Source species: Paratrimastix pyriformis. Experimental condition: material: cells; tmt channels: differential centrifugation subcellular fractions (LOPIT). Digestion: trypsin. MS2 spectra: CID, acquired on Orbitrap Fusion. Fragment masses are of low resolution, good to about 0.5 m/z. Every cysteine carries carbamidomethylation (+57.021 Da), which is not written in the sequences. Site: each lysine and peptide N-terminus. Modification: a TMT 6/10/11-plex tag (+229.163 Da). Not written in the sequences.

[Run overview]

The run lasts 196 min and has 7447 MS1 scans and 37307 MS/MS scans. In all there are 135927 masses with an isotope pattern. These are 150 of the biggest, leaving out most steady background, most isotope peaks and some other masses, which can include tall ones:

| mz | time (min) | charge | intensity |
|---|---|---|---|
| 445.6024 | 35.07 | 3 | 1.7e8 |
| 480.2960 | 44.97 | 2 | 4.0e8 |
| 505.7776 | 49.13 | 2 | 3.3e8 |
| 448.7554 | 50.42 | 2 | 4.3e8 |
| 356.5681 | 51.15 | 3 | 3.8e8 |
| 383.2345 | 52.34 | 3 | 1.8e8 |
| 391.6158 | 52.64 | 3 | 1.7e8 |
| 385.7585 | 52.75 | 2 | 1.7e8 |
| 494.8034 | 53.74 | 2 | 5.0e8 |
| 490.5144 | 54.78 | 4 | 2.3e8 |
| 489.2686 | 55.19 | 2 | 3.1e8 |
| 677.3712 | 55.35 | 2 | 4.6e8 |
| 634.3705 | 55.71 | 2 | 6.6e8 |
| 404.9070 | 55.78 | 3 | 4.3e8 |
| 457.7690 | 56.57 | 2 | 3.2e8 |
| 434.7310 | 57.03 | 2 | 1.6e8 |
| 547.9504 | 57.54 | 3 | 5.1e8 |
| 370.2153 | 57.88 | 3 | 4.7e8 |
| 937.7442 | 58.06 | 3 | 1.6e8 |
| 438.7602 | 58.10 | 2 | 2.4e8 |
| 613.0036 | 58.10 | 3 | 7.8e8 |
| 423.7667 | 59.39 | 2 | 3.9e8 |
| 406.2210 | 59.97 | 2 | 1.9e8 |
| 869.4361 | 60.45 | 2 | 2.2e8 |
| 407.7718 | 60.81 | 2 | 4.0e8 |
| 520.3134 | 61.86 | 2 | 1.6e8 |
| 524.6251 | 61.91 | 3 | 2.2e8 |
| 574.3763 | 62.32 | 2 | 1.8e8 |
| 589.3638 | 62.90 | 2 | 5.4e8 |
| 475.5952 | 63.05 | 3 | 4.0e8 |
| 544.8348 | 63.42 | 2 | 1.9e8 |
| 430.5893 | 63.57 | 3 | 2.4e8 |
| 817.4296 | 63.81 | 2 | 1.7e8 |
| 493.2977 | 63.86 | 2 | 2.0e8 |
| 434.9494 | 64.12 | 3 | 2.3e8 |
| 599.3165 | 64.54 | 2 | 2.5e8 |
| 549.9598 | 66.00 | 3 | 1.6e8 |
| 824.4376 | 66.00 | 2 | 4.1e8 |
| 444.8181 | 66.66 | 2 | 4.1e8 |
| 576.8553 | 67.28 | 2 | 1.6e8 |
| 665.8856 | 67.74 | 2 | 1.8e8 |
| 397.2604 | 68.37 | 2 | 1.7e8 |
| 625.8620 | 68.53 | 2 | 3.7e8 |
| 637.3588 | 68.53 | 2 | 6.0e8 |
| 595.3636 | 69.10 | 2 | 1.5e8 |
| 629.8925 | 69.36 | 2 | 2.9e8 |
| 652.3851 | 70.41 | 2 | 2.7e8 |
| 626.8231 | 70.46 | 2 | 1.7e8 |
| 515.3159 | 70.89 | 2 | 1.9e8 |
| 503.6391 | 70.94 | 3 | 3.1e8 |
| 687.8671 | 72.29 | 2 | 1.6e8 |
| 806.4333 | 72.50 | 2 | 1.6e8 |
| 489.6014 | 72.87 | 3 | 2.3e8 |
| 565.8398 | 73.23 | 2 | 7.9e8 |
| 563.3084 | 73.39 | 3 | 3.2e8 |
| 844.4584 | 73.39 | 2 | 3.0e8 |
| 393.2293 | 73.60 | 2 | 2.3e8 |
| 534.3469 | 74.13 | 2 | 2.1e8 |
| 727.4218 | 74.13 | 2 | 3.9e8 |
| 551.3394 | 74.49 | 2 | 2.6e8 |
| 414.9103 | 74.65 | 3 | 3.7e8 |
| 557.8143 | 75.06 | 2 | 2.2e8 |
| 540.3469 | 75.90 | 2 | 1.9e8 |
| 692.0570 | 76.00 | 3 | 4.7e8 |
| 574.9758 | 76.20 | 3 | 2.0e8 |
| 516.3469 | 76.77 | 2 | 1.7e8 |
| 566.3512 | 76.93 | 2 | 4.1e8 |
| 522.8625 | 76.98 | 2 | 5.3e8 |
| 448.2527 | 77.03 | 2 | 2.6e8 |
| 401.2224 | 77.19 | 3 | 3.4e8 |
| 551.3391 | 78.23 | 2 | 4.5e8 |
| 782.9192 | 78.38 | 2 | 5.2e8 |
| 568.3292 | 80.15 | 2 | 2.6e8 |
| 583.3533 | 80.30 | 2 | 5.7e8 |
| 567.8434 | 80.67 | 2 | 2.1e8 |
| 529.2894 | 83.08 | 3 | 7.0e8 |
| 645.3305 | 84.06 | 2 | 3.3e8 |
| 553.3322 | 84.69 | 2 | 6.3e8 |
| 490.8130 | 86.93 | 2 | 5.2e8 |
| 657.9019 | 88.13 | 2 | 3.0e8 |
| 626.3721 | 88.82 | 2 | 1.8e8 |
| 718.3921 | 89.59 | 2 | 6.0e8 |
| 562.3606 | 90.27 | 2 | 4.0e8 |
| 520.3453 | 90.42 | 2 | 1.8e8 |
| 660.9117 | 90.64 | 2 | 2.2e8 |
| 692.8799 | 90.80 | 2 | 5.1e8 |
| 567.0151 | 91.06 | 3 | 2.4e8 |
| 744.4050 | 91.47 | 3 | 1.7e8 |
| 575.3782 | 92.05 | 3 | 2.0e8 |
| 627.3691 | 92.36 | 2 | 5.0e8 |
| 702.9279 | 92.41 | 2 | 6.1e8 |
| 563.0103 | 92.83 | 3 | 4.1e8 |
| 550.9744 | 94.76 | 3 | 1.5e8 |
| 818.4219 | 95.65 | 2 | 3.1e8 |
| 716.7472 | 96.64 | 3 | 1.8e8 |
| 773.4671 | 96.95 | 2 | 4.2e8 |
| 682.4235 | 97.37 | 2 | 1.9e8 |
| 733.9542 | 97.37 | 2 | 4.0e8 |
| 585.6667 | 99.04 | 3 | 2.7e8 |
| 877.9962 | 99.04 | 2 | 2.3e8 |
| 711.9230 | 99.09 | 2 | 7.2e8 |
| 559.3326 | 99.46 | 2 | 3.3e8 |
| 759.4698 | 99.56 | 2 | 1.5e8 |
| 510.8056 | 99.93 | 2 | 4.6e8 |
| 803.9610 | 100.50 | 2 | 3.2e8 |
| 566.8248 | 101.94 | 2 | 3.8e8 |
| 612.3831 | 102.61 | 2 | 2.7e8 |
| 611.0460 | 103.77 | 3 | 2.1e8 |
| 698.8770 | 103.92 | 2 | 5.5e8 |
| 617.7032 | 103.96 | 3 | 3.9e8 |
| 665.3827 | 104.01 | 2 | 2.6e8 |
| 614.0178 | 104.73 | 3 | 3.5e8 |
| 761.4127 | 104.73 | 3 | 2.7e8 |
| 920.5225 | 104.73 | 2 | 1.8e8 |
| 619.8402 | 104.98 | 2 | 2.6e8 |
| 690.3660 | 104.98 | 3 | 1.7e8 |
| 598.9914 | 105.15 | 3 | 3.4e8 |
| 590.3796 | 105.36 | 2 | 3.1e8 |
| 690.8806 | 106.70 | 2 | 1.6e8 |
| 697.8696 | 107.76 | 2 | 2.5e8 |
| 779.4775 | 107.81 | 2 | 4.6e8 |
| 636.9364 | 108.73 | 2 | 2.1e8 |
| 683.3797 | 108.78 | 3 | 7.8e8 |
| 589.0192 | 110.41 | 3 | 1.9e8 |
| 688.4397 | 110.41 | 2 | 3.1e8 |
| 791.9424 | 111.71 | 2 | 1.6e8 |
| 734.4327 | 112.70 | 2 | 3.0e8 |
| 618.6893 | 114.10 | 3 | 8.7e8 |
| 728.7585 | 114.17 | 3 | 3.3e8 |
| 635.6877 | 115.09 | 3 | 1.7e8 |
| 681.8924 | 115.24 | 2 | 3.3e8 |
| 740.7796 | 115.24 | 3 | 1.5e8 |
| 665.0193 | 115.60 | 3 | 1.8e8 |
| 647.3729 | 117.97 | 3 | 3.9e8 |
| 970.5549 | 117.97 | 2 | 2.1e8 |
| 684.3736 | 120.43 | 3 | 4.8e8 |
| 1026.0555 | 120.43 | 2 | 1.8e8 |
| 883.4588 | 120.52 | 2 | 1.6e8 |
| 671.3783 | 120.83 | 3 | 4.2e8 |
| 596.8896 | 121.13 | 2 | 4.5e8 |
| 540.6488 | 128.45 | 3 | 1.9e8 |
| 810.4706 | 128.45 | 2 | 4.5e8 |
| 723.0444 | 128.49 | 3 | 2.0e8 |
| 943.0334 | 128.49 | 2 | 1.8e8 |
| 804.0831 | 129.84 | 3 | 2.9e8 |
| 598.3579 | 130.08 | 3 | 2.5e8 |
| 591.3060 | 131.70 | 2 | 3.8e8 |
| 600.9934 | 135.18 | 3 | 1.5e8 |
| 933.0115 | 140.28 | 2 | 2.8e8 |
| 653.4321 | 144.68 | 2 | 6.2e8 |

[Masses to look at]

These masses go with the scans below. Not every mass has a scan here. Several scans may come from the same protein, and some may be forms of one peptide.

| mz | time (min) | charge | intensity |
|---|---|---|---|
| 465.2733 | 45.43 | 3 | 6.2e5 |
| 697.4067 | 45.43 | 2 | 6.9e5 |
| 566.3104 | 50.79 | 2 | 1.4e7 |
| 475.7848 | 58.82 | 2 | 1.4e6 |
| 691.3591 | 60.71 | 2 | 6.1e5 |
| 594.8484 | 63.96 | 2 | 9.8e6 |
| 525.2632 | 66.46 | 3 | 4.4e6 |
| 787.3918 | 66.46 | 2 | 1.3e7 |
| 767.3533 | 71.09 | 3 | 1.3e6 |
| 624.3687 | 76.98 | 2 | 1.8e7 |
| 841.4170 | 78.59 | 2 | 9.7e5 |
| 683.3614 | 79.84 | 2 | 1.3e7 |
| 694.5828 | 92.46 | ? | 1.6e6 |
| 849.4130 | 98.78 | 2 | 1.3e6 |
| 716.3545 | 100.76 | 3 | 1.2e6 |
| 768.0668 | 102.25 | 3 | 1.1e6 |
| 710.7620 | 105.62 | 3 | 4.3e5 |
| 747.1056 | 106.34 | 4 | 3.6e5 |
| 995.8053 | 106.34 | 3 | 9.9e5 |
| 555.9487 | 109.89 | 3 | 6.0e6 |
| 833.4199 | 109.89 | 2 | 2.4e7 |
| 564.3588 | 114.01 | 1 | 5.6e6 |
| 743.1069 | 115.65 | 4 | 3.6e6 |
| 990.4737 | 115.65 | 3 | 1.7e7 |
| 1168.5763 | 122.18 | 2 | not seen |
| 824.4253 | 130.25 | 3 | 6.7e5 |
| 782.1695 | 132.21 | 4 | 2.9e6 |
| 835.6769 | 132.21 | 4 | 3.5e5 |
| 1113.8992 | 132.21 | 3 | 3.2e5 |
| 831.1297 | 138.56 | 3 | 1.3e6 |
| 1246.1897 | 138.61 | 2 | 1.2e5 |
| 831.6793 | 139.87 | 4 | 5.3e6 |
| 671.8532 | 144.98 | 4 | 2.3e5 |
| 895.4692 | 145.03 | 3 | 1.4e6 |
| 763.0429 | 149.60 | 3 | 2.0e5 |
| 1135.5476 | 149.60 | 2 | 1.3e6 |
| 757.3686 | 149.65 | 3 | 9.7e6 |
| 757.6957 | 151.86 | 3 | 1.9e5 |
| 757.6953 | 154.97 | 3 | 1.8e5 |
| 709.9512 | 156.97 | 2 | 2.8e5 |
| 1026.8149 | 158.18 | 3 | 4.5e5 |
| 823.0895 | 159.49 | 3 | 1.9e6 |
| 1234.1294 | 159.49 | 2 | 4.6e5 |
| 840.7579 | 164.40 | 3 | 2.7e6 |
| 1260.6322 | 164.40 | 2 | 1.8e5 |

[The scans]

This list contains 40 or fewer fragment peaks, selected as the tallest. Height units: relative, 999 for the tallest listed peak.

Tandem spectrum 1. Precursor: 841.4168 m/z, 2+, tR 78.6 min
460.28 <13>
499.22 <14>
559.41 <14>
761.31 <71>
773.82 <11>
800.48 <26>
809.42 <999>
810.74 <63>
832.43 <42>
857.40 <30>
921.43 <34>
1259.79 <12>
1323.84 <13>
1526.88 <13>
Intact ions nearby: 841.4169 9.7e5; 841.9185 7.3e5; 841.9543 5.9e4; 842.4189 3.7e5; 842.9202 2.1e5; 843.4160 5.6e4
Best hit: ESLSDM(+15.99)ANELTAR [high]
Annotated peaks:
460.28  y4
559.41  b3
761.31  b5
832.43  precursor-H2O++
921.43  y8

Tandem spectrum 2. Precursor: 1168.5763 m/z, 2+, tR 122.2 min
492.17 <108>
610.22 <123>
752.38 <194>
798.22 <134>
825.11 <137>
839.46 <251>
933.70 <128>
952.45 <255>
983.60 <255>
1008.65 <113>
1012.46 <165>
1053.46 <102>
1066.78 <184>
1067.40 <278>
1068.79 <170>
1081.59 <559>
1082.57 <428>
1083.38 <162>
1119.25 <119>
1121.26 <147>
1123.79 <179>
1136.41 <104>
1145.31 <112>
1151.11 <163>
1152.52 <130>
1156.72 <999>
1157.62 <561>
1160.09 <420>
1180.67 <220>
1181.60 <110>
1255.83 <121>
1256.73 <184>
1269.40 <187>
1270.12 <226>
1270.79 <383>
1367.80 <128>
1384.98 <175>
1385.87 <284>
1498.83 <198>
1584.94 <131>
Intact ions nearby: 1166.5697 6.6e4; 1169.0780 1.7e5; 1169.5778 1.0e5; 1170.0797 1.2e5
Best hit: TCFNSIEVPAYSSYEALR [high]
Annotated peaks:
752.38  b4
839.46  b5
952.45  b6
1081.59  b7
1082.57  b7 iso1
1156.72  y10
1157.62  y10 iso1
1180.67  b8
1181.60  b8 iso1
1255.83  y11
1367.80  y12-NH3
1584.94  y14

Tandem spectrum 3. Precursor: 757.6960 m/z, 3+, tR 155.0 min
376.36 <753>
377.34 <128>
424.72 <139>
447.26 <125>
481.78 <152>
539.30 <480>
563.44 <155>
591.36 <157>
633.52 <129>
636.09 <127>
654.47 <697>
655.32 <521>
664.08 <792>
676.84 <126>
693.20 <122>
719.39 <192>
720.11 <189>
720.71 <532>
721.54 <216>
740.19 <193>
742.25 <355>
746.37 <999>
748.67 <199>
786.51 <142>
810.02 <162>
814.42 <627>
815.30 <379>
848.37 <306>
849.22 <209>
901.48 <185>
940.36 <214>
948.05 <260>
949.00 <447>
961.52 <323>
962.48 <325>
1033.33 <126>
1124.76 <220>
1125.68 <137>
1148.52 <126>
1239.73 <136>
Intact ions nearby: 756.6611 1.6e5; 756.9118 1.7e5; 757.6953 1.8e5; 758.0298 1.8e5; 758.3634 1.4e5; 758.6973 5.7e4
Best hit: DFVQQ(+0.98)LYDSMCDYK [moderate]; alternatively DFVQ(+0.98)QLYDSMCDYK [very low]
The doubt is over which residue is modified.
Annotated peaks (best match):
376.36  y1
377.34  y1 iso1
539.30  y2
591.36  b3
654.47  y3
664.08  b9++
719.39  b4
814.42  y4
815.30  y4 iso1
848.37  b5
849.22  b5 iso1
961.52  b6
1124.76  b7
1125.68  b7 iso1
1239.73  b8

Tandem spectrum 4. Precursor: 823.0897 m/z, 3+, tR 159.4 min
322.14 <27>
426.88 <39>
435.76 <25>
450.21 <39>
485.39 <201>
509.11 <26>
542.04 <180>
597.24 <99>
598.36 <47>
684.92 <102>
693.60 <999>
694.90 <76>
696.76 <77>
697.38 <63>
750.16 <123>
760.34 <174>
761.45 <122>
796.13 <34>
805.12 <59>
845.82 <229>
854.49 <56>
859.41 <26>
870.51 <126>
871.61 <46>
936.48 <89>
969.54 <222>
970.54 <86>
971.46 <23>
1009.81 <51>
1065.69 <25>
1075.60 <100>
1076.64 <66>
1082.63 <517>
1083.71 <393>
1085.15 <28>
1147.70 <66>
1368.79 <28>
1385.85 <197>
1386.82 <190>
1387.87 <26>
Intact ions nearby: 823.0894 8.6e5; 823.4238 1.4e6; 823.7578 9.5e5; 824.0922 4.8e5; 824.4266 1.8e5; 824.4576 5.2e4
Best hit: GAYDSFVIPNVDTVYFQFR [very high]
Annotated peaks:
322.14  y2
435.76  b6++
450.21  y3
485.39  b7++
542.04  b8++
597.24  y4
598.36  y4 iso1
693.60  y11++
750.16  y12++
760.34  y5
796.13  b13-H2O++
805.12  b13++
854.49  b14++
859.41  y6
870.51  b6
871.61  b6 iso1
969.54  b7
970.54  b7 iso1
1009.81  b16++
1075.60  y8
1076.64  y8 iso1
1082.63  b8
1083.71  b8 iso1
1368.79  y11-NH3
1385.85  y11
1386.82  y11 iso1

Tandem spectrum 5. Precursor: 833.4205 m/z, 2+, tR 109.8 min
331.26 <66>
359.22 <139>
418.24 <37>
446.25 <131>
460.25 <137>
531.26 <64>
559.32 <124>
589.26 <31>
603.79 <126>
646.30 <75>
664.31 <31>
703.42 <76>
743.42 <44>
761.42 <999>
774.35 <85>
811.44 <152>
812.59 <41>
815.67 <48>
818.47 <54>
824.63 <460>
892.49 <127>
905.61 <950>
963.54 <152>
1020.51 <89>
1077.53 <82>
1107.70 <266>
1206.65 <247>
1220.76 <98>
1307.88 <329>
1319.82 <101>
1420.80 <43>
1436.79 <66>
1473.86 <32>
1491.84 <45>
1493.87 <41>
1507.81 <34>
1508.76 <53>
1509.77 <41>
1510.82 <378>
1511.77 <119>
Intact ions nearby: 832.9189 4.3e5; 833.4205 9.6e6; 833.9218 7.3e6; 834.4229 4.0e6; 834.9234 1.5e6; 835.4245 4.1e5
Relative to scan 1, the neutral mass is about 15.99 Da lighter. The peaks in common include scan 1's b3, b5 and y4. Shifted by that mass: scan 1's y8 to 905.61.
Best hit: ESLSDMANELTAR [very high]
Annotated peaks:
331.26  a1
359.22  b1
418.24  a2
446.25  b2
460.25  y4
531.26  a3
559.32  b3
589.26  y5
646.30  b4
703.42  y6
743.42  b5-H2O
761.42  b5
774.35  y7
824.63  precursor-H2O++
892.49  b6
905.61  y8
963.54  b7
1020.51  y9
1077.53  b8
1107.70  y10
1206.65  b9
1220.76  y11
1307.88  y12
1319.82  b10
1420.80  b11
1473.86  b12-H2O
1491.84  b12

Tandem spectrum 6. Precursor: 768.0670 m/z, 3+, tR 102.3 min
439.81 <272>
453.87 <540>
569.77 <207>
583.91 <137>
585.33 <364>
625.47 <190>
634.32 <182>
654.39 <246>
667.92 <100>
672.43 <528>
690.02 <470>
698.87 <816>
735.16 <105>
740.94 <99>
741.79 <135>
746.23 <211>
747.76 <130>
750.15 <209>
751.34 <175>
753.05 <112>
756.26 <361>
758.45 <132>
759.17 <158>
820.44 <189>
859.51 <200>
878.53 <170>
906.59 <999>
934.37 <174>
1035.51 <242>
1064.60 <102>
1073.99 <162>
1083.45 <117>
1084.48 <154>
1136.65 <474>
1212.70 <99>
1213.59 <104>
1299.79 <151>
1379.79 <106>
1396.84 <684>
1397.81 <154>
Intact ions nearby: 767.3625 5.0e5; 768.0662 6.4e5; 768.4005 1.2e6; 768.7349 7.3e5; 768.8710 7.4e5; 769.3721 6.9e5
Best hit: IIESPHPYTTNWQTMVR [very high]
Annotated peaks:
453.87  b6++
583.91  b8++
585.33  b3
625.47  b9-H2O++
634.32  y5
654.39  b4-H2O or y16+++
672.43  b4
690.02  y11-H2O++
698.87  y11++
741.79  b11++
758.45  y12-H2O++
820.44  y6
859.51  y14++
878.53  a6
906.59  b6
934.37  y7
1035.51  y8
1064.60  b16++
1136.65  y9
1299.79  y10
1396.84  y11
1397.81  y11 iso1

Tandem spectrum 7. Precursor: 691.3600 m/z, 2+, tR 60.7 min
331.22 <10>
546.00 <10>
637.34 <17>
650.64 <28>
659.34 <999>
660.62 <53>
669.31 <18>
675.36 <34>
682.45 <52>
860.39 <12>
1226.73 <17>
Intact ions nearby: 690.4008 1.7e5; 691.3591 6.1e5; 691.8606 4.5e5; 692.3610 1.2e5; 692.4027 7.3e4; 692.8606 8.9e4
Best hit: TTNWQTM(+15.99)VR [high]
Annotated peaks:
331.22  b1
682.45  precursor-H2O++
860.39  b5

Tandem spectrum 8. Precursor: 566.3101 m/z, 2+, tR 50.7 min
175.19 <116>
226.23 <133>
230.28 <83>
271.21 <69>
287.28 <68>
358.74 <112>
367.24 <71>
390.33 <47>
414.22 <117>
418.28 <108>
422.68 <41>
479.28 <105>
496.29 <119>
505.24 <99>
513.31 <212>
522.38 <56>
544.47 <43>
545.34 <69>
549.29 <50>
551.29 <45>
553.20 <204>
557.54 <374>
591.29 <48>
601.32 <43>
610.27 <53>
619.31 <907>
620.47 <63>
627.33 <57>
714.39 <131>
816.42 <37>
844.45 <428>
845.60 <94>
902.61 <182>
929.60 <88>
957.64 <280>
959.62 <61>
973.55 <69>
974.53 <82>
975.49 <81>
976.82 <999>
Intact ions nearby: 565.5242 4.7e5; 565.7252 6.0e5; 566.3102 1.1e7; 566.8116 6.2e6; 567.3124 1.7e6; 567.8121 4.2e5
Best hit: GMSNPQLR [very high]
Annotated peaks:
175.19  y1
271.21  y2-NH3
287.28  b1
390.33  a2
414.22  y7-H2O++
418.28  b2
496.29  y4-NH3
505.24  b3
513.31  y4
557.54  precursor-H2O++
591.29  a4
601.32  b4-H2O
610.27  y5-NH3
619.31  b4
620.47  b4 iso1
627.33  y5
714.39  y6
816.42  a6
844.45  b6
957.64  b7

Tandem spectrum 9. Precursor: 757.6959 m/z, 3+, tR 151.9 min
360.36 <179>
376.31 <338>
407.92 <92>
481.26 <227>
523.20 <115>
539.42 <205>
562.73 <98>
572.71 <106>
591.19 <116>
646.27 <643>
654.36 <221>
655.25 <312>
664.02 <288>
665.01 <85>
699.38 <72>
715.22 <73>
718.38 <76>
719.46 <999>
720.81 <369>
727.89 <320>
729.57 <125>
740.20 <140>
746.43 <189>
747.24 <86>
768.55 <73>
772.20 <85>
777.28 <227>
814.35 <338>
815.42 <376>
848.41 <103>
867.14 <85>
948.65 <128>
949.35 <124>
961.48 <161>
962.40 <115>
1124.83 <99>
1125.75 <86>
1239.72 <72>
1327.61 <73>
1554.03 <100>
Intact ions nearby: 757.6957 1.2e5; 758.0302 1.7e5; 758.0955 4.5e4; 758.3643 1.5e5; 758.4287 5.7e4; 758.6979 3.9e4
Best hit: DFVQQ(+0.98)LYDSMCDYK [moderate]; alternatively DFVQ(+0.98)QLYDSMCDYK [very low]
The doubt is over which residue is modified.
Annotated peaks (best match):
360.36  b4++
376.31  y1
407.92  y4++
481.26  b6++
539.42  y2
562.73  b7++
591.19  b3
654.36  y3
664.02  b9++
719.46  b4
720.81  b10-H2O++
729.57  b10++
768.55  y10-NH3++
777.28  y10++
814.35  y4
848.41  b5
867.14  b12++
948.65  b13++
961.48  b6
962.40  b6 iso1
1239.72  b8

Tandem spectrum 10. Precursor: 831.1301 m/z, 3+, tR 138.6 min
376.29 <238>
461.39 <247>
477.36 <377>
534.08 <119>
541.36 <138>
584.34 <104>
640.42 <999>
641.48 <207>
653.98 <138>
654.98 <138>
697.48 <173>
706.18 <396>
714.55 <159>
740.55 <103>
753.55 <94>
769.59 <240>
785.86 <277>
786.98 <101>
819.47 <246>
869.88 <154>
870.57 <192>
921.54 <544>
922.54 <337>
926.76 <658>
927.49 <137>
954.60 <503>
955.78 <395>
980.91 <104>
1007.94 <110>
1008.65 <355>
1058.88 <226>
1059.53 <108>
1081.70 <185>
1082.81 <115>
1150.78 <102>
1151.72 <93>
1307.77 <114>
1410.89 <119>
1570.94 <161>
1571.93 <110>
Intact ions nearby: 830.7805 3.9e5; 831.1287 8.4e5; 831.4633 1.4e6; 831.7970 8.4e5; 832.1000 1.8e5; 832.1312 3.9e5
Best hit: QLLLEQPVEMCPALYTK [very high]
Annotated peaks:
376.29  y1
461.39  y6++
477.36  y2
541.36  y7++
584.34  b3
640.42  y3
641.48  y3 iso1
697.48  b4
706.18  b10++
753.55  y4
769.59  y11++
785.86  b11++
869.88  b13++
921.54  y6
922.54  y6 iso1
926.76  b14++
954.60  b6 or y14++
1007.94  b15++
1058.88  b16++ or y16-H2O++
1081.70  y7
1082.81  y7 iso1
1150.78  b8
1151.72  b8 iso1
1410.89  b10
1570.94  b11
1571.93  b11 iso1

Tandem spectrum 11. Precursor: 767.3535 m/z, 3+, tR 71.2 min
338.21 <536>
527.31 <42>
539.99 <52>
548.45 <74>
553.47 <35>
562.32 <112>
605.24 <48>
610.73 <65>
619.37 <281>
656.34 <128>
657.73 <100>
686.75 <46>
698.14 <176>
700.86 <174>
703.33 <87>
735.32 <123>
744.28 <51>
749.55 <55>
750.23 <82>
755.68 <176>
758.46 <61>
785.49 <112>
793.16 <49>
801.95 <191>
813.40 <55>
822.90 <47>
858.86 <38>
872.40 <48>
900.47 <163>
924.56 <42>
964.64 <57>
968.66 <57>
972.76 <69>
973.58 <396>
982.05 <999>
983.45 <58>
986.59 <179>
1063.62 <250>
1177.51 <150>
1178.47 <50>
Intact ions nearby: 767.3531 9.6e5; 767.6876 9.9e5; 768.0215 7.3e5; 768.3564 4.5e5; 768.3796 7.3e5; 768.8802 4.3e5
Best hit: VVVEESNHNYSDNMDYR [very high]
Annotated peaks:
338.21  y2
527.31  b3
553.47  b8-H2O++
562.32  b8++
619.37  b9++
656.34  b4
657.73  y10++
698.14  y5
700.86  b10++
735.32  b11-H2O++
744.28  b11++
758.46  y12++
785.49  b5
801.95  b12++
813.40  y6
822.90  y13++
858.86  b13++
872.40  b6
900.47  y7
924.56  b14++
968.66  b7-H2O
982.05  b15++
986.59  b7 or y16++
1063.62  b16++ or y8
1177.51  y9
1178.47  y9 iso1

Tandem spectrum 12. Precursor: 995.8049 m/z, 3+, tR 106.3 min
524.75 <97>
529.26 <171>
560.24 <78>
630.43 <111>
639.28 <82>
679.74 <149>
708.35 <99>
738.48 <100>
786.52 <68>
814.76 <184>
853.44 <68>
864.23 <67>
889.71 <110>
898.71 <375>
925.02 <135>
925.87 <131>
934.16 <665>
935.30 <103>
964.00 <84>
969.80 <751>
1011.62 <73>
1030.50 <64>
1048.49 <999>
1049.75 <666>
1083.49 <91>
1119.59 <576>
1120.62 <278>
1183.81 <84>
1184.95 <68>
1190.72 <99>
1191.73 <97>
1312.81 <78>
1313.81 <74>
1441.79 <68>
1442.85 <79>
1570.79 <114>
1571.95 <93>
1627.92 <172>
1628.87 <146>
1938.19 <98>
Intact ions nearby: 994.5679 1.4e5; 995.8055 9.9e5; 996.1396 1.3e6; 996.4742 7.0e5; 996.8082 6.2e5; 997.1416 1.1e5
Best hit: FYVVDASATEEEGPAAAPSSM(+15.99)TPEQR [very high]
Annotated peaks:
524.75  y9++
529.26  y4
560.24  y10++
630.43  y5
639.28  b3
679.74  y13++
708.35  y14++
738.48  b4
814.76  b13++
853.44  b5
864.23  y7
889.71  b15-H2O++
898.71  b15++
925.02  b16-H2O++
934.16  b16++
969.80  b17++
1011.62  b7
1030.50  y9-H2O
1048.49  y9
1119.59  y10
1120.62  y10 iso1
1183.81  b9
1184.95  b9 iso1
1190.72  y11
1312.81  b10
1313.81  b10 iso1
1441.79  b11
1570.79  b12
1571.95  b12 iso1
1627.92  b13
1628.87  b13 iso1
1938.19  b17

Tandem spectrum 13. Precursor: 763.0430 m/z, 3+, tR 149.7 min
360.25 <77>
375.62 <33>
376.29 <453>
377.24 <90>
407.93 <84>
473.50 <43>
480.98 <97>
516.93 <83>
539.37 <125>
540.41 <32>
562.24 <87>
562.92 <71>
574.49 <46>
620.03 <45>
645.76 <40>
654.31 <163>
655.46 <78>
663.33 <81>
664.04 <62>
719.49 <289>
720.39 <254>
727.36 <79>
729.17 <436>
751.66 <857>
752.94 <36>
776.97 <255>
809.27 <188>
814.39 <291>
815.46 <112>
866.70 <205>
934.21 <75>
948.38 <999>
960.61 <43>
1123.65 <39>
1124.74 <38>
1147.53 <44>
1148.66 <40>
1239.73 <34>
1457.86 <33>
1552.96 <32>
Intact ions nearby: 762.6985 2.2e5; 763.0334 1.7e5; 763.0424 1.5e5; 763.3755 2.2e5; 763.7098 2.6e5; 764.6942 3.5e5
Best hit: DFVQQLYDSM(+15.99)CDYK isolated at M+1 [high]
Annotated peaks:
360.25  b4++
376.29  y1
377.24  y1 iso1
407.93  y4++
480.98  b6++
539.37  y2
540.41  y2 iso1
562.24  b7++
620.03  b8++
654.31  y3
655.46  y3 iso1
663.33  b9++
664.04  y8++
719.49  b4
814.39  y4
815.46  y4 iso1
960.61  b6
1123.65  b7

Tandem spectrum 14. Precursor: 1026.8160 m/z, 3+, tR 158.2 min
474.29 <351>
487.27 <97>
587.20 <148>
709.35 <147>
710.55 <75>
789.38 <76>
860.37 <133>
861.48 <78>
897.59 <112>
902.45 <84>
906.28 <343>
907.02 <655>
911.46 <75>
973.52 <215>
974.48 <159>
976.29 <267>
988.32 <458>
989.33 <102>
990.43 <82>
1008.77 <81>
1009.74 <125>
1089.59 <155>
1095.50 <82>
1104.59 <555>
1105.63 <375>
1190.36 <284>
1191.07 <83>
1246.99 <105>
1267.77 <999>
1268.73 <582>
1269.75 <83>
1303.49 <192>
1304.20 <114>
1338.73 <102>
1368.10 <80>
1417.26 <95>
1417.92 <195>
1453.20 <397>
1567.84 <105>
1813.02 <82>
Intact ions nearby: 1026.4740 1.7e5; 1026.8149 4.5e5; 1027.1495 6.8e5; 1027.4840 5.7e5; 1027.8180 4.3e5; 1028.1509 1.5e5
Best hit: LSEDDLAMYPSEM(+15.99)DFTQCLIEVAR [high]
Annotated peaks:
474.29  y4
487.27  b7++
587.20  y5
789.38  b5
860.37  y7
861.48  y7 iso1
897.59  y15-H2O++
902.45  b6
906.28  y15++
973.52  b7
974.48  b7 iso1
988.32  y16++ or y8
1089.59  y9
1104.59  b8
1105.63  b8 iso1
1190.36  b18++
1246.99  b19++
1267.77  b9
1268.73  b9 iso1
1303.49  b20++
1368.10  b21++
1417.26  b22++

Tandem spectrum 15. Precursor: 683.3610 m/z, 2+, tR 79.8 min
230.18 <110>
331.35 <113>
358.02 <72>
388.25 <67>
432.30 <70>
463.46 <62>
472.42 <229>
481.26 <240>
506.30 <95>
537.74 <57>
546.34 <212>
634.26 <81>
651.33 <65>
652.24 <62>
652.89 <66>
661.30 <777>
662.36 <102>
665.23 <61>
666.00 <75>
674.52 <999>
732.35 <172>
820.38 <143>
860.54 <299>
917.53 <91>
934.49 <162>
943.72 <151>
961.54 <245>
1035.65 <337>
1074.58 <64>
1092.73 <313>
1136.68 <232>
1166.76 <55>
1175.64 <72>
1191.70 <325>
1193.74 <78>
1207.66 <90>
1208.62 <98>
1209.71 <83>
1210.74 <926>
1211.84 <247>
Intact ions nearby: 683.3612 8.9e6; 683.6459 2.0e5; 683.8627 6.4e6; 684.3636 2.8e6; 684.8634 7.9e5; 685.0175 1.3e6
Relative to scan 6, this peptide measures about 936.47 Da lighter. Shared peaks include that scan's y5, y6, y7 and y8.
Best hit: TTNWQTMVR [very high]
Annotated peaks:
331.35  b1
388.25  y3-NH3
432.30  b2
506.30  y4
546.34  b3
634.26  y5
674.52  precursor-H2O++
732.35  b4
820.38  y6
860.54  b5
917.53  y7-NH3
934.49  y7
943.72  b6-H2O
961.54  b6
1035.65  y8
1074.58  b7-H2O
1092.73  b7
1191.70  b8

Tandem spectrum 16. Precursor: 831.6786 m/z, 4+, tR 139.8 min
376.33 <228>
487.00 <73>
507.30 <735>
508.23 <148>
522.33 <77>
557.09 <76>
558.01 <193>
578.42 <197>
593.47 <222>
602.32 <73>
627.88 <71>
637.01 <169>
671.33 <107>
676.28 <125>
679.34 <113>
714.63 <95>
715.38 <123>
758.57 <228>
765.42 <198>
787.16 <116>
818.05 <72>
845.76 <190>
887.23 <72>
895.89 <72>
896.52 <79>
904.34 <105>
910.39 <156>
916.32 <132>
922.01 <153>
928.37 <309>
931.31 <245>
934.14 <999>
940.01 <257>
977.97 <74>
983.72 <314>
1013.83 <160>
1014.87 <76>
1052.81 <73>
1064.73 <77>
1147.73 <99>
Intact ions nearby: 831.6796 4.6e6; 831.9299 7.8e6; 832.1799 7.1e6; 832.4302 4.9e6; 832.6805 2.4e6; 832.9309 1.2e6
Best hit: LMSPANEAAASSSSGVNTQAILDEATAMK [low]
Annotated peaks:
376.33  y1
507.30  y2
508.23  y2 iso1
522.33  b8++
558.01  b9++
578.42  y3
593.47  b10++
637.01  b11++
679.34  y4
758.57  b14-H2O++
787.16  b15-H2O++
818.05  y13++
845.76  b16++
887.23  y15-H2O++
895.89  y15++
1052.81  b20++

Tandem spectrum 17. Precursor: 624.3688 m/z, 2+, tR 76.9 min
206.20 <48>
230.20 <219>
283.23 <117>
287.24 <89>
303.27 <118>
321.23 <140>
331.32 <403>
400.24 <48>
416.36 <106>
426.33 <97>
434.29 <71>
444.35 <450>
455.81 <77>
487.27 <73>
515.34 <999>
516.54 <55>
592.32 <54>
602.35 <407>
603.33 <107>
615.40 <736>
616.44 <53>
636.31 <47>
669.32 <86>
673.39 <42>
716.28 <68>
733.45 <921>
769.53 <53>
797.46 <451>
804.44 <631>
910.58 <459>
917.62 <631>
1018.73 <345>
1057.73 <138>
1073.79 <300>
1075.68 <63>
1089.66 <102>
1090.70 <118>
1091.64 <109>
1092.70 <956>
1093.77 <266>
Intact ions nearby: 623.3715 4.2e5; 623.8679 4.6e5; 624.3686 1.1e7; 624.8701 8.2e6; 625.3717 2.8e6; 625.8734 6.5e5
Best hit: TIAPGQLYR [very high]
Annotated peaks:
303.27  a1
321.23  y2-NH3
331.32  b1
416.36  a2
426.33  b2-H2O
434.29  y3-NH3
444.35  b2
487.27  a3
515.34  b3
615.40  precursor-H2O++
636.31  y5
669.32  b5
716.28  y6-NH3
733.45  y6
769.53  a6
797.46  b6
804.44  y7
910.58  b7
917.62  y8
1073.79  b8

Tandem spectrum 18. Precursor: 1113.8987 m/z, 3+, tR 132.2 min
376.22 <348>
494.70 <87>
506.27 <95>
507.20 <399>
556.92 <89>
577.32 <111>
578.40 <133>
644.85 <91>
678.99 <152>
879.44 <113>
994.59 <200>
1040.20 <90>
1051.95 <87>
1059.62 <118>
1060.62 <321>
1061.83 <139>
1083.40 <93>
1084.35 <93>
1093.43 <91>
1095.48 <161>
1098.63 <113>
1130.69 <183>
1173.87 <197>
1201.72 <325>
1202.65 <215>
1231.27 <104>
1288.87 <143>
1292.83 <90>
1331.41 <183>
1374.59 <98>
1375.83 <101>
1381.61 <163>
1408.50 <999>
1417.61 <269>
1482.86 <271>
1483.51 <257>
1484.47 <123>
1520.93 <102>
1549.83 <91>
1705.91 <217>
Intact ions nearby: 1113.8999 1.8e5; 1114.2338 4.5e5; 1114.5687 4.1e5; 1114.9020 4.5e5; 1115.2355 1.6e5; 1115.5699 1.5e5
Best hit: LM(+15.99)SPANEAAASSSSGVNTQAILDEATAMK [very high]
Annotated peaks:
376.22  y1
507.20  y2
577.32  b3
578.40  y3
644.85  b11++
879.44  y6
994.59  y7
1059.62  b8
1060.62  b20++
1130.69  b9
1173.87  b22++
1201.72  b10
1202.65  b10 iso1
1231.27  b23++
1288.87  b11
1331.41  b25++
1375.83  b12
1381.61  b26++
1408.50  b27-H2O++
1482.86  b28++
1520.93  y12
1549.83  b14
1705.91  b16

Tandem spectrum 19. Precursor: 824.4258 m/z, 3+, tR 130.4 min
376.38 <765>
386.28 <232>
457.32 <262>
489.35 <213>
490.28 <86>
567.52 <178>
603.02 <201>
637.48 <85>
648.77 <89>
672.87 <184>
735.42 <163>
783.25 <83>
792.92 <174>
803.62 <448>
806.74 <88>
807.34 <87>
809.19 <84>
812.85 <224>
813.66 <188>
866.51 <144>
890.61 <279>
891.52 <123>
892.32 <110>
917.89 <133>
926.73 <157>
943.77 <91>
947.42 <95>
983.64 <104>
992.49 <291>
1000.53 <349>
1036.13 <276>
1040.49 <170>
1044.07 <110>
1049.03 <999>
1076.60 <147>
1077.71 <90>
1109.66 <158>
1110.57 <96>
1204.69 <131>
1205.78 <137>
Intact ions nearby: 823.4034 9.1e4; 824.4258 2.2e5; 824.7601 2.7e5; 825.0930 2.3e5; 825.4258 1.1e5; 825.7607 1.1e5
Best hit: SLVM(+15.99)TLGEGASANEMDMLK [very high]
Annotated peaks:
376.38  y1
489.35  y2
490.28  y2 iso1
567.52  b9++
603.02  b10++
637.48  b11-H2O++
672.87  b12-H2O++
735.42  y4
803.62  b14++
866.51  y5
890.61  b6
891.52  b6 iso1
926.73  b16++
1076.60  b8
1077.71  b8 iso1
1109.66  y7
1110.57  y7 iso1
1204.69  b10

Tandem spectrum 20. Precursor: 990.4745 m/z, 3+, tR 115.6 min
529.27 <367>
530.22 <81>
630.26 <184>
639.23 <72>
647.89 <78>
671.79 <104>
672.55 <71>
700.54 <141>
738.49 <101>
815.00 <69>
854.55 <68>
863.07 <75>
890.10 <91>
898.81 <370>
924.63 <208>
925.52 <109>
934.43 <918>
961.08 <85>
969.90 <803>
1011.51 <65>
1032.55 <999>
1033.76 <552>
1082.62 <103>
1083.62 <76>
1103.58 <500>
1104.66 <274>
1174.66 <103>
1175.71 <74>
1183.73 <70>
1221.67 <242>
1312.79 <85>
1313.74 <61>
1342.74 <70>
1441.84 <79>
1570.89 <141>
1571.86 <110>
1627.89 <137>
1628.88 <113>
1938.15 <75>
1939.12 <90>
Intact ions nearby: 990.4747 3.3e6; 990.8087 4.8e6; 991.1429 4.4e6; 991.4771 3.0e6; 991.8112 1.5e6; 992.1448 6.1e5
Against scan 12, this peptide measures about 15.99 Da lighter. The peaks in common include scan 12's b12, b13, b15++, b16++, b17, b17++, y4 and y5. Moved by the same mass, divided by the ion's charge: scan 12's y9 to 1032.55, y10 to 1103.58, y11 to 1174.66, y13++ to 671.79, y14++ to 700.54.
Best hit: FYVVDASATEEEGPAAAPSSMTPEQR [very high]
Annotated peaks:
529.27  y4
530.22  y4 iso1
630.26  y5
639.23  b3
671.79  y13++
700.54  y14++
738.49  b4
863.07  b14++
898.81  b15++
924.63  b6
925.52  b6 iso1
934.43  b16++
969.90  b17++
1011.51  b7
1032.55  y9
1082.62  b8
1083.62  b8 iso1
1103.58  y10
1104.66  y10 iso1
1174.66  y11
1175.71  y11 iso1
1183.73  b9
1312.79  b10
1313.74  b10 iso1
1342.74  y13
1441.84  b11
1570.89  b12
1571.86  b12 iso1
1627.89  b13
1628.88  b13 iso1
1938.15  b17
1939.12  b17 iso1

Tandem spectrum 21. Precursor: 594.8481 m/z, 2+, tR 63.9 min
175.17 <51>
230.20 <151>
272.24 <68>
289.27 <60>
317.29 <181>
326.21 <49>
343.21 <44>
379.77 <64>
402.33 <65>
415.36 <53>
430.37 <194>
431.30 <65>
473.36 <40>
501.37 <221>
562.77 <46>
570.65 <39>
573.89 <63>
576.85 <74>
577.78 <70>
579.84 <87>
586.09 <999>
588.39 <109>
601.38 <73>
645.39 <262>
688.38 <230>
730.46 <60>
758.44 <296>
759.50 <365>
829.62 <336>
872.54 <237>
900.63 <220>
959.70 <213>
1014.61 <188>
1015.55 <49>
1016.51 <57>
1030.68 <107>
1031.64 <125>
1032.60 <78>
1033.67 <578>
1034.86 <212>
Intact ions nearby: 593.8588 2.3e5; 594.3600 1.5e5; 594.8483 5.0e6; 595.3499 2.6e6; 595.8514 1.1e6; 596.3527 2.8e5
Best hit: SLASGLAANR [very high]
Annotated peaks:
175.17  y1
272.24  y2-NH3
317.29  b1
343.21  y3-NH3
402.33  a2
430.37  b2
431.30  y4
473.36  a3
501.37  b3
586.09  precursor-H2O++
588.39  b4
601.38  y6
645.39  b5
688.38  y7
730.46  a6
758.44  b6
759.50  y8
829.62  b7
872.54  y9
900.63  b8
1014.61  b9
1015.55  b9 iso1

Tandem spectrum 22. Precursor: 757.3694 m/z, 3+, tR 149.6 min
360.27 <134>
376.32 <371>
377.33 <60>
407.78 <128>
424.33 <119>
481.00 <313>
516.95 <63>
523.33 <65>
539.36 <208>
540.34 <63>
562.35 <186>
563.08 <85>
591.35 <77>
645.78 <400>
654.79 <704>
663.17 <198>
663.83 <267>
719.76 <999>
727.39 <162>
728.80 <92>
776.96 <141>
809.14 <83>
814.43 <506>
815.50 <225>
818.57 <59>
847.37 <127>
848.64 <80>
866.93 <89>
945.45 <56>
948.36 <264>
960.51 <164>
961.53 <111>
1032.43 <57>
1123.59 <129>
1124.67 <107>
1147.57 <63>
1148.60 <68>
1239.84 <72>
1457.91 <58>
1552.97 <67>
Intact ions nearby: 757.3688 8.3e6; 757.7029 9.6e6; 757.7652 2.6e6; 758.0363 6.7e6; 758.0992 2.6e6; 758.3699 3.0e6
Best hit: DFVQQLYDSMCDYK [very high]
Annotated peaks:
360.27  b4++
376.32  y1
377.33  y1 iso1
407.78  y4++
424.33  b5++
481.00  b6++
516.95  y6++
539.36  y2
540.34  y2 iso1
562.35  b7++
591.35  b3
663.83  b9++
719.76  b10-H2O++
728.80  b10++
809.14  b11++
814.43  y4
815.50  y4 iso1
847.37  b5
945.45  y5
948.36  b13++
960.51  b6
961.53  b6 iso1
1032.43  y6
1123.59  b7
1124.67  b7 iso1
1147.57  y7

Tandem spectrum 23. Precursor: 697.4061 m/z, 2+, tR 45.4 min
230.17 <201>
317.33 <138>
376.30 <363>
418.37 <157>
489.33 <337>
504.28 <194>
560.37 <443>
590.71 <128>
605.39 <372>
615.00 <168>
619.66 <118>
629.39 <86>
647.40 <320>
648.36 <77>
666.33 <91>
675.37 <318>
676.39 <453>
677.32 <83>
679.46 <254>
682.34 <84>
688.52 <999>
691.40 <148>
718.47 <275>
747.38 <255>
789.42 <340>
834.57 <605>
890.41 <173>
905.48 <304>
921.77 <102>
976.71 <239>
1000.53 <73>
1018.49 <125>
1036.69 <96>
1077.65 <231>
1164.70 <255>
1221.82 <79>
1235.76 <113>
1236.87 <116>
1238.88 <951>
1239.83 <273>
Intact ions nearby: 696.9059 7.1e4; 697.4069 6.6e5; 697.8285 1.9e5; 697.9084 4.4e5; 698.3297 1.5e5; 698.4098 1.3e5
Best hit: STAASAATQK [very high]
Annotated peaks:
317.33  b1
376.30  y1
418.37  b2
489.33  b3
504.28  y2
560.37  b4
605.39  y3
629.39  b5-H2O
647.40  b5
648.36  b5 iso1
676.39  y4
677.32  y4 iso1
688.52  precursor-H2O++
718.47  b6
747.38  y5
789.42  b7
834.57  y6
890.41  b8
905.48  y7
976.71  y8
1000.53  b9-H2O
1018.49  b9
1077.65  y9

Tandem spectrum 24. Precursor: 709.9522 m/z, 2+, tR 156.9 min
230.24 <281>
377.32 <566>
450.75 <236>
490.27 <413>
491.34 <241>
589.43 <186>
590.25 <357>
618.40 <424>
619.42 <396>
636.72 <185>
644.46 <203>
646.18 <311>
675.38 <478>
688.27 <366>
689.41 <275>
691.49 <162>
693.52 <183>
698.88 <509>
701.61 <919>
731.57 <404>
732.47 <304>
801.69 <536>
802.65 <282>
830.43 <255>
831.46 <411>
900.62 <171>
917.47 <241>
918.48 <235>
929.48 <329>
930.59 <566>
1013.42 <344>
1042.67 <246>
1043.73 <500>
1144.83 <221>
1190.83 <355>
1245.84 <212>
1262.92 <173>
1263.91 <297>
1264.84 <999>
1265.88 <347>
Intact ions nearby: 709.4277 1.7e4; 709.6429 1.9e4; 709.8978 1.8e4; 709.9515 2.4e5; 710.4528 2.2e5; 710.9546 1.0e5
Best hit: FLQLVSIITR [very high]
Annotated peaks:
377.32  b1
490.27  b2
589.43  y5
590.25  a3
618.40  b3
688.27  y6
731.57  b4
801.69  y7
802.65  y7 iso1
830.43  b5
900.62  b6-NH3
917.47  b6
929.48  y8
1042.67  y9

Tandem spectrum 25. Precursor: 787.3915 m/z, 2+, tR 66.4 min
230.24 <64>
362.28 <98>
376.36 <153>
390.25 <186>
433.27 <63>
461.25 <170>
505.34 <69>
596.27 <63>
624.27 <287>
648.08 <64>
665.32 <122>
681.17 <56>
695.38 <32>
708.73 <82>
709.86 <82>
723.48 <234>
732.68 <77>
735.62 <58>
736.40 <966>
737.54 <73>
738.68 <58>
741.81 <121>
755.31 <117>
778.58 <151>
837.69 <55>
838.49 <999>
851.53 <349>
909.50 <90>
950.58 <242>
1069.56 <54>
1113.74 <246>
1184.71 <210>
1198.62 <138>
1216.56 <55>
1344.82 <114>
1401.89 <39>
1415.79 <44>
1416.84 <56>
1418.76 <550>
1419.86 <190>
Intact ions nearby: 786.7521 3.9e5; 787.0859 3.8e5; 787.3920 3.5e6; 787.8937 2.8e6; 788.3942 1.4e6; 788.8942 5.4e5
Best hit: CAYVDACEK [very high]
Annotated peaks:
362.28  a1
376.36  y1
390.25  b1
433.27  a2
461.25  b2
505.34  y2
596.27  a3
624.27  b3
665.32  y3
695.38  a4
723.48  b4
736.40  y4
737.54  y4 iso1
778.58  precursor-H2O++
838.49  b5
851.53  y5
909.50  b6
950.58  y6
1069.56  b7
1113.74  y7
1184.71  y8
1198.62  b8

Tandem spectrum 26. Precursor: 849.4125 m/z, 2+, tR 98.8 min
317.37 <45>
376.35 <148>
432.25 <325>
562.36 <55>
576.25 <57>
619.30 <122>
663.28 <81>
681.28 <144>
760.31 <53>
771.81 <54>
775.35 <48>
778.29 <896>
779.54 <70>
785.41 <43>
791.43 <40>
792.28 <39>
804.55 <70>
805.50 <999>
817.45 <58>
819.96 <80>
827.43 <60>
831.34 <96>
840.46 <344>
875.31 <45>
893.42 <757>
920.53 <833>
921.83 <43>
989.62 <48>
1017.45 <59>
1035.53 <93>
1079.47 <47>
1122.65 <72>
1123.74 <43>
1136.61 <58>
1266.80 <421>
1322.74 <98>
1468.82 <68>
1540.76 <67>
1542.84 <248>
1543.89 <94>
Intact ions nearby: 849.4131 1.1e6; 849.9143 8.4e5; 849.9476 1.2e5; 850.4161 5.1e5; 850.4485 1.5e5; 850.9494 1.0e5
Best hit: SDGSSN(+0.98)DWGWK [very high]
Annotated peaks:
317.37  b1
376.35  y1
432.25  b2
562.36  y2
576.25  b4
619.30  y3
663.28  b5
760.31  b6-H2O
778.29  b6
805.50  y4
840.46  precursor-H2O++
875.31  b7-H2O
893.42  b7
920.53  y5
1017.45  y6-H2O
1035.53  y6
1079.47  b8
1122.65  y7
1123.74  y7 iso1
1136.61  b9
1266.80  y9
1322.74  b10

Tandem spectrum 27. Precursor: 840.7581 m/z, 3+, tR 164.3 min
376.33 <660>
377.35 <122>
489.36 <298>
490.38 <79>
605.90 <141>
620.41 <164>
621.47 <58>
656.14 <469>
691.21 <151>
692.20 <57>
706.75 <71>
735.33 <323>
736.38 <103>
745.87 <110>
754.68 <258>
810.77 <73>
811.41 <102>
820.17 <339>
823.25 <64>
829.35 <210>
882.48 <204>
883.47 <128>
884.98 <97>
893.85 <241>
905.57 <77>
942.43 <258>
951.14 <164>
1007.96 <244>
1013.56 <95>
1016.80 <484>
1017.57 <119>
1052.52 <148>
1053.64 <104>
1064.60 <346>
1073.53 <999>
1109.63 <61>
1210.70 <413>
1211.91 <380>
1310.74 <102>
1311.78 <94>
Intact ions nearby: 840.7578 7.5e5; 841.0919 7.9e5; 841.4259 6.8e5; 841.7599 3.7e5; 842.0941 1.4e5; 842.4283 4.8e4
Best hit: PFTQDSFGTPEAMFDMLK [very high]
Annotated peaks:
376.33  y1
377.35  y1 iso1
489.36  y2
490.38  y2 iso1
605.90  b9++
620.41  y3
621.47  y3 iso1
656.14  y9++
706.75  y10++
735.33  y4 or y11++
754.68  b12++
810.77  b13-H2O++
820.17  b13++
882.48  y5
883.47  y5 iso1
893.85  b14++
905.57  b6
951.14  b15++
1013.56  y6
1016.80  b16++
1052.52  b7
1053.64  b7 iso1
1109.63  b8
1210.70  b9
1310.74  y9
1311.78  y9 iso1

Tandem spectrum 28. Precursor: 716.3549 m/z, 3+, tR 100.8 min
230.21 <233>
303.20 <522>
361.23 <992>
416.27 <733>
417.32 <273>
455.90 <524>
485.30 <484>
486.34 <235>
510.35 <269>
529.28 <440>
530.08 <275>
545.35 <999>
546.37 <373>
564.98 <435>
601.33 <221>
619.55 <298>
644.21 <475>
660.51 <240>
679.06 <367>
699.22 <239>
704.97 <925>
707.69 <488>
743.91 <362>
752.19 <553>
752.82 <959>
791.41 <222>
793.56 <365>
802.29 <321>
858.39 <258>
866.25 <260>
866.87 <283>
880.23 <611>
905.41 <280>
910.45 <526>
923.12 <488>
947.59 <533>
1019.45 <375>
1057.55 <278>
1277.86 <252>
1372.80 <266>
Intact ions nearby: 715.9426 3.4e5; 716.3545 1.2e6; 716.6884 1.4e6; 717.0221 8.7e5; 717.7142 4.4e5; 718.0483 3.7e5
Best hit: MPPPEEFANNM(+15.99)VEIQR [very high]
Annotated peaks:
303.20  y2
361.23  b1
416.27  y3
417.32  y3 iso1
455.90  b6++
510.35  y8++
545.35  y4
546.37  y4 iso1
564.98  b8++
619.55  y10++
644.21  y5
679.06  b10++
752.82  b11++
791.41  y6
802.29  b12++
866.87  b13++
905.41  y7
910.45  b6
923.12  b14++
1019.45  y8
1057.55  b7

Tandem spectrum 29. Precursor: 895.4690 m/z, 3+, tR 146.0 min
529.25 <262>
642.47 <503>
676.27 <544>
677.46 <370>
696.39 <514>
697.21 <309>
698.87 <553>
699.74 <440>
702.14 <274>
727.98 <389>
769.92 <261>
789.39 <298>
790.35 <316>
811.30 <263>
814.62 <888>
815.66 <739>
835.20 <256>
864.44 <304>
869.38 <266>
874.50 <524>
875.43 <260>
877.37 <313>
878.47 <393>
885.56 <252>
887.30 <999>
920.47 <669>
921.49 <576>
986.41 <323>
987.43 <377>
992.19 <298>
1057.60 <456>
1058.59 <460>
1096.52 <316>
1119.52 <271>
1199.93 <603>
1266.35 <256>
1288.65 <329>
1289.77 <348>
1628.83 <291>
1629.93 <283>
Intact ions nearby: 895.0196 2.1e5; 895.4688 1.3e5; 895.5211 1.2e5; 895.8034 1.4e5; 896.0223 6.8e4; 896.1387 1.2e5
Best hit: AFVEIMHPELGLCAGQWVEIR [very high]
Annotated peaks:
529.25  b3-H2O or b7++
642.47  b9++
676.27  b4
698.87  b10++
702.14  y5
789.39  b5
814.62  y14++
864.44  b13++
869.38  y7-H2O
887.30  y7
920.47  b6
992.19  b16++
1057.60  b7
1119.52  y19++
1288.65  y11

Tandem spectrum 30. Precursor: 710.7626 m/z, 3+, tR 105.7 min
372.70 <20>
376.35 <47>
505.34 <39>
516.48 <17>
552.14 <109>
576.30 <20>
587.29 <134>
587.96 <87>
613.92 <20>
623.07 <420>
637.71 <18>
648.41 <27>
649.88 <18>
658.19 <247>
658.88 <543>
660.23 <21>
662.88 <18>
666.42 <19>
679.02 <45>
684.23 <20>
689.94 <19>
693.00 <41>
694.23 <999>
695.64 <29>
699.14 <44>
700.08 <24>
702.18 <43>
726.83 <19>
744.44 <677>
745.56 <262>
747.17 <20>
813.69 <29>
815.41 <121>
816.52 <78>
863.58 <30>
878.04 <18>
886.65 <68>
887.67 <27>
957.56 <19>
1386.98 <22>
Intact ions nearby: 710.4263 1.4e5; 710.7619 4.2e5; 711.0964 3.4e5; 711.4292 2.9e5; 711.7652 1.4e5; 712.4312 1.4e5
Best hit: PVVPVAAPAAAAAAPAAEK [high]
Annotated peaks:
376.35  y1
505.34  y2
552.14  b10++
587.29  b11++
623.07  b12++
658.88  b13++
694.23  b14++
744.44  y5
745.56  y5 iso1
813.69  b17++
815.41  y6
816.52  y6 iso1
863.58  b7
886.65  y7
887.67  y7 iso1
1386.98  b14

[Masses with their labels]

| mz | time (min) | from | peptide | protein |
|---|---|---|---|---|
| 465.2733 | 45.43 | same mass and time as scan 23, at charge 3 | STAASAATQK | E3 ubiquitin-protein ligase HERC2 (A0ABQ8UH86) |
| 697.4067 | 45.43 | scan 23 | STAASAATQK | E3 ubiquitin-protein ligase HERC2 (A0ABQ8UH86) |
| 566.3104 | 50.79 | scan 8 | GMSNPQLR | E3 ubiquitin-protein ligase HERC2 (A0ABQ8UH86) |
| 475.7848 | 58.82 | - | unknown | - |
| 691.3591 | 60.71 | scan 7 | TTNWQTM(+15.99)VR | E3 ubiquitin-protein ligase HERC2 (A0ABQ8UH86) |
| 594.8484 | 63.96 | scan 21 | SLASGLAANR | E3 ubiquitin-protein ligase HERC2 (A0ABQ8UH86) |
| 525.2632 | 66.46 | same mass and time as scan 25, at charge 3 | CAYVDACEK | E3 ubiquitin-protein ligase HERC2 (A0ABQ8UH86) |
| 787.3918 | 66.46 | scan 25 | CAYVDACEK | E3 ubiquitin-protein ligase HERC2 (A0ABQ8UH86) |
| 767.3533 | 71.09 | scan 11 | VVVEESNHNYSDNMDYR | E3 ubiquitin-protein ligase HERC2 (A0ABQ8UH86) |
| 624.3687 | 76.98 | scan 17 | TIAPGQLYR | E3 ubiquitin-protein ligase HERC2 (A0ABQ8UH86) |
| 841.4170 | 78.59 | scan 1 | ESLSDM(+15.99)ANELTAR | E3 ubiquitin-protein ligase HERC2 (A0ABQ8UH86) |
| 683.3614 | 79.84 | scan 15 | TTNWQTMVR | E3 ubiquitin-protein ligase HERC2 (A0ABQ8UH86) |
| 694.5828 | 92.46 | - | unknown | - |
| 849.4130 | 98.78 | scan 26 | SDGSSN(+0.98)DWGWK | E3 ubiquitin-protein ligase HERC2 (A0ABQ8UH86) |
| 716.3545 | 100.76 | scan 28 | MPPPEEFANNM(+15.99)VEIQR | E3 ubiquitin-protein ligase HERC2 (A0ABQ8UH86) |
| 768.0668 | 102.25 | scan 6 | IIESPHPYTTNWQTMVR | E3 ubiquitin-protein ligase HERC2 (A0ABQ8UH86) |
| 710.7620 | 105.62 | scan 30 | PVVPVAAPAAAAAAPAAEK | E3 ubiquitin-protein ligase HERC2 (A0ABQ8UH86) |
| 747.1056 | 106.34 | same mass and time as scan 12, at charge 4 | FYVVDASATEEEGPAAAPSSM(+15.99)TPEQR | E3 ubiquitin-protein ligase HERC2 (A0ABQ8UH86) |
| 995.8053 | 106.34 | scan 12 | FYVVDASATEEEGPAAAPSSM(+15.99)TPEQR | E3 ubiquitin-protein ligase HERC2 (A0ABQ8UH86) |
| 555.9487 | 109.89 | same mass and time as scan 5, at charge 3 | ESLSDMANELTAR | E3 ubiquitin-protein ligase HERC2 (A0ABQ8UH86) |
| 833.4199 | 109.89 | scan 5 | ESLSDMANELTAR | E3 ubiquitin-protein ligase HERC2 (A0ABQ8UH86) |
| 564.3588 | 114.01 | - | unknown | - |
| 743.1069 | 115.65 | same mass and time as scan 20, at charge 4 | FYVVDASATEEEGPAAAPSSMTPEQR | E3 ubiquitin-protein ligase HERC2 (A0ABQ8UH86) |
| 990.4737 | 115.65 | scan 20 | FYVVDASATEEEGPAAAPSSMTPEQR | E3 ubiquitin-protein ligase HERC2 (A0ABQ8UH86) |
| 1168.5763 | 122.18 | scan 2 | TCFNSIEVPAYSSYEALR | E3 ubiquitin-protein ligase HERC2 (A0ABQ8UH86) |
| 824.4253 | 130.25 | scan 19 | SLVM(+15.99)TLGEGASANEMDMLK | E3 ubiquitin-protein ligase HERC2 (A0ABQ8UH86) |
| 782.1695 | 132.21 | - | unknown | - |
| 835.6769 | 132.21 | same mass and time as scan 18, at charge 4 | LM(+15.99)SPANEAAASSSSGVNTQAILDEATAMK | E3 ubiquitin-protein ligase HERC2 (A0ABQ8UH86) |
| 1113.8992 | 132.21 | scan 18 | LM(+15.99)SPANEAAASSSSGVNTQAILDEATAMK | E3 ubiquitin-protein ligase HERC2 (A0ABQ8UH86) |
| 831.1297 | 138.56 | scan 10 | QLLLEQPVEMCPALYTK | E3 ubiquitin-protein ligase HERC2 (A0ABQ8UH86) |
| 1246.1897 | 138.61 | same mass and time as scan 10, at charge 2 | QLLLEQPVEMCPALYTK | E3 ubiquitin-protein ligase HERC2 (A0ABQ8UH86) |
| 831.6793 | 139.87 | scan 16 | LMSPANEAAASSSSGVNTQAILDEATAMK (uncertain) | E3 ubiquitin-protein ligase HERC2 (A0ABQ8UH86), if the peptide is right |
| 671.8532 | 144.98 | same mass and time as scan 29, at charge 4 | AFVEIMHPELGLCAGQWVEIR | E3 ubiquitin-protein ligase HERC2 (A0ABQ8UH86) |
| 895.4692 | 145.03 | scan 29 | AFVEIMHPELGLCAGQWVEIR | E3 ubiquitin-protein ligase HERC2 (A0ABQ8UH86) |
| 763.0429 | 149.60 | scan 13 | DFVQQLYDSM(+15.99)CDYK isolated at M+1 | E3 ubiquitin-protein ligase HERC2 (A0ABQ8UH86) |
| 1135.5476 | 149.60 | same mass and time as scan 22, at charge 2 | DFVQQLYDSMCDYK | E3 ubiquitin-protein ligase HERC2 (A0ABQ8UH86) |
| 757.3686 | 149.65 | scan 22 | DFVQQLYDSMCDYK | E3 ubiquitin-protein ligase HERC2 (A0ABQ8UH86) |
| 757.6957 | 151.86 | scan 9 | DFVQQ(+0.98)LYDSMCDYK (site uncertain) | E3 ubiquitin-protein ligase HERC2 (A0ABQ8UH86) |
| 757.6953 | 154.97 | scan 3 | DFVQQ(+0.98)LYDSMCDYK (site uncertain) | E3 ubiquitin-protein ligase HERC2 (A0ABQ8UH86) |
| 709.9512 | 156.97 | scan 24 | FLQLVSIITR | E3 ubiquitin-protein ligase HERC2 (A0ABQ8UH86) |
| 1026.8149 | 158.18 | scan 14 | LSEDDLAMYPSEM(+15.99)DFTQCLIEVAR | E3 ubiquitin-protein ligase HERC2 (A0ABQ8UH86) |
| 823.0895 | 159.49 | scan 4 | GAYDSFVIPNVDTVYFQFR | E3 ubiquitin-protein ligase HERC2 (A0ABQ8UH86) |
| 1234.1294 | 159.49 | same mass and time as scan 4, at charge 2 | GAYDSFVIPNVDTVYFQFR | E3 ubiquitin-protein ligase HERC2 (A0ABQ8UH86) |
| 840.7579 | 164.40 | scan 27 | PFTQDSFGTPEAMFDMLK | E3 ubiquitin-protein ligase HERC2 (A0ABQ8UH86) |
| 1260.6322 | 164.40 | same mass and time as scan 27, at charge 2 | PFTQDSFGTPEAMFDMLK | E3 ubiquitin-protein ligase HERC2 (A0ABQ8UH86) |

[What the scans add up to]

- Scans 1, 2, 3, 4, 5, 6, 7, 8, 9, 10, 11, 12, 13, 14, 15, 17, 18, 19, 20, 21, 22, 23, 24, 25, 26, 27, 28, 29 and 30: 23 peptides of E3 ubiquitin-protein ligase HERC2 (PAPYR_6903, A0ABQ8UH86). These scans cover residues 2704-2712, 2746-2766, 2771-2799, 2835-2871, 2889-2907, 3037-3046, 3059-3075, 3122-3177, 3191-3207, 3227-3236, 3268-3275, 3327-3350, 3378-3394, 3489-3502, 3748-3757, 3842-3854, 4036-4044, 4137-4152 and 4170-4187 of its 4214 residues. Scan 16 may belong here too.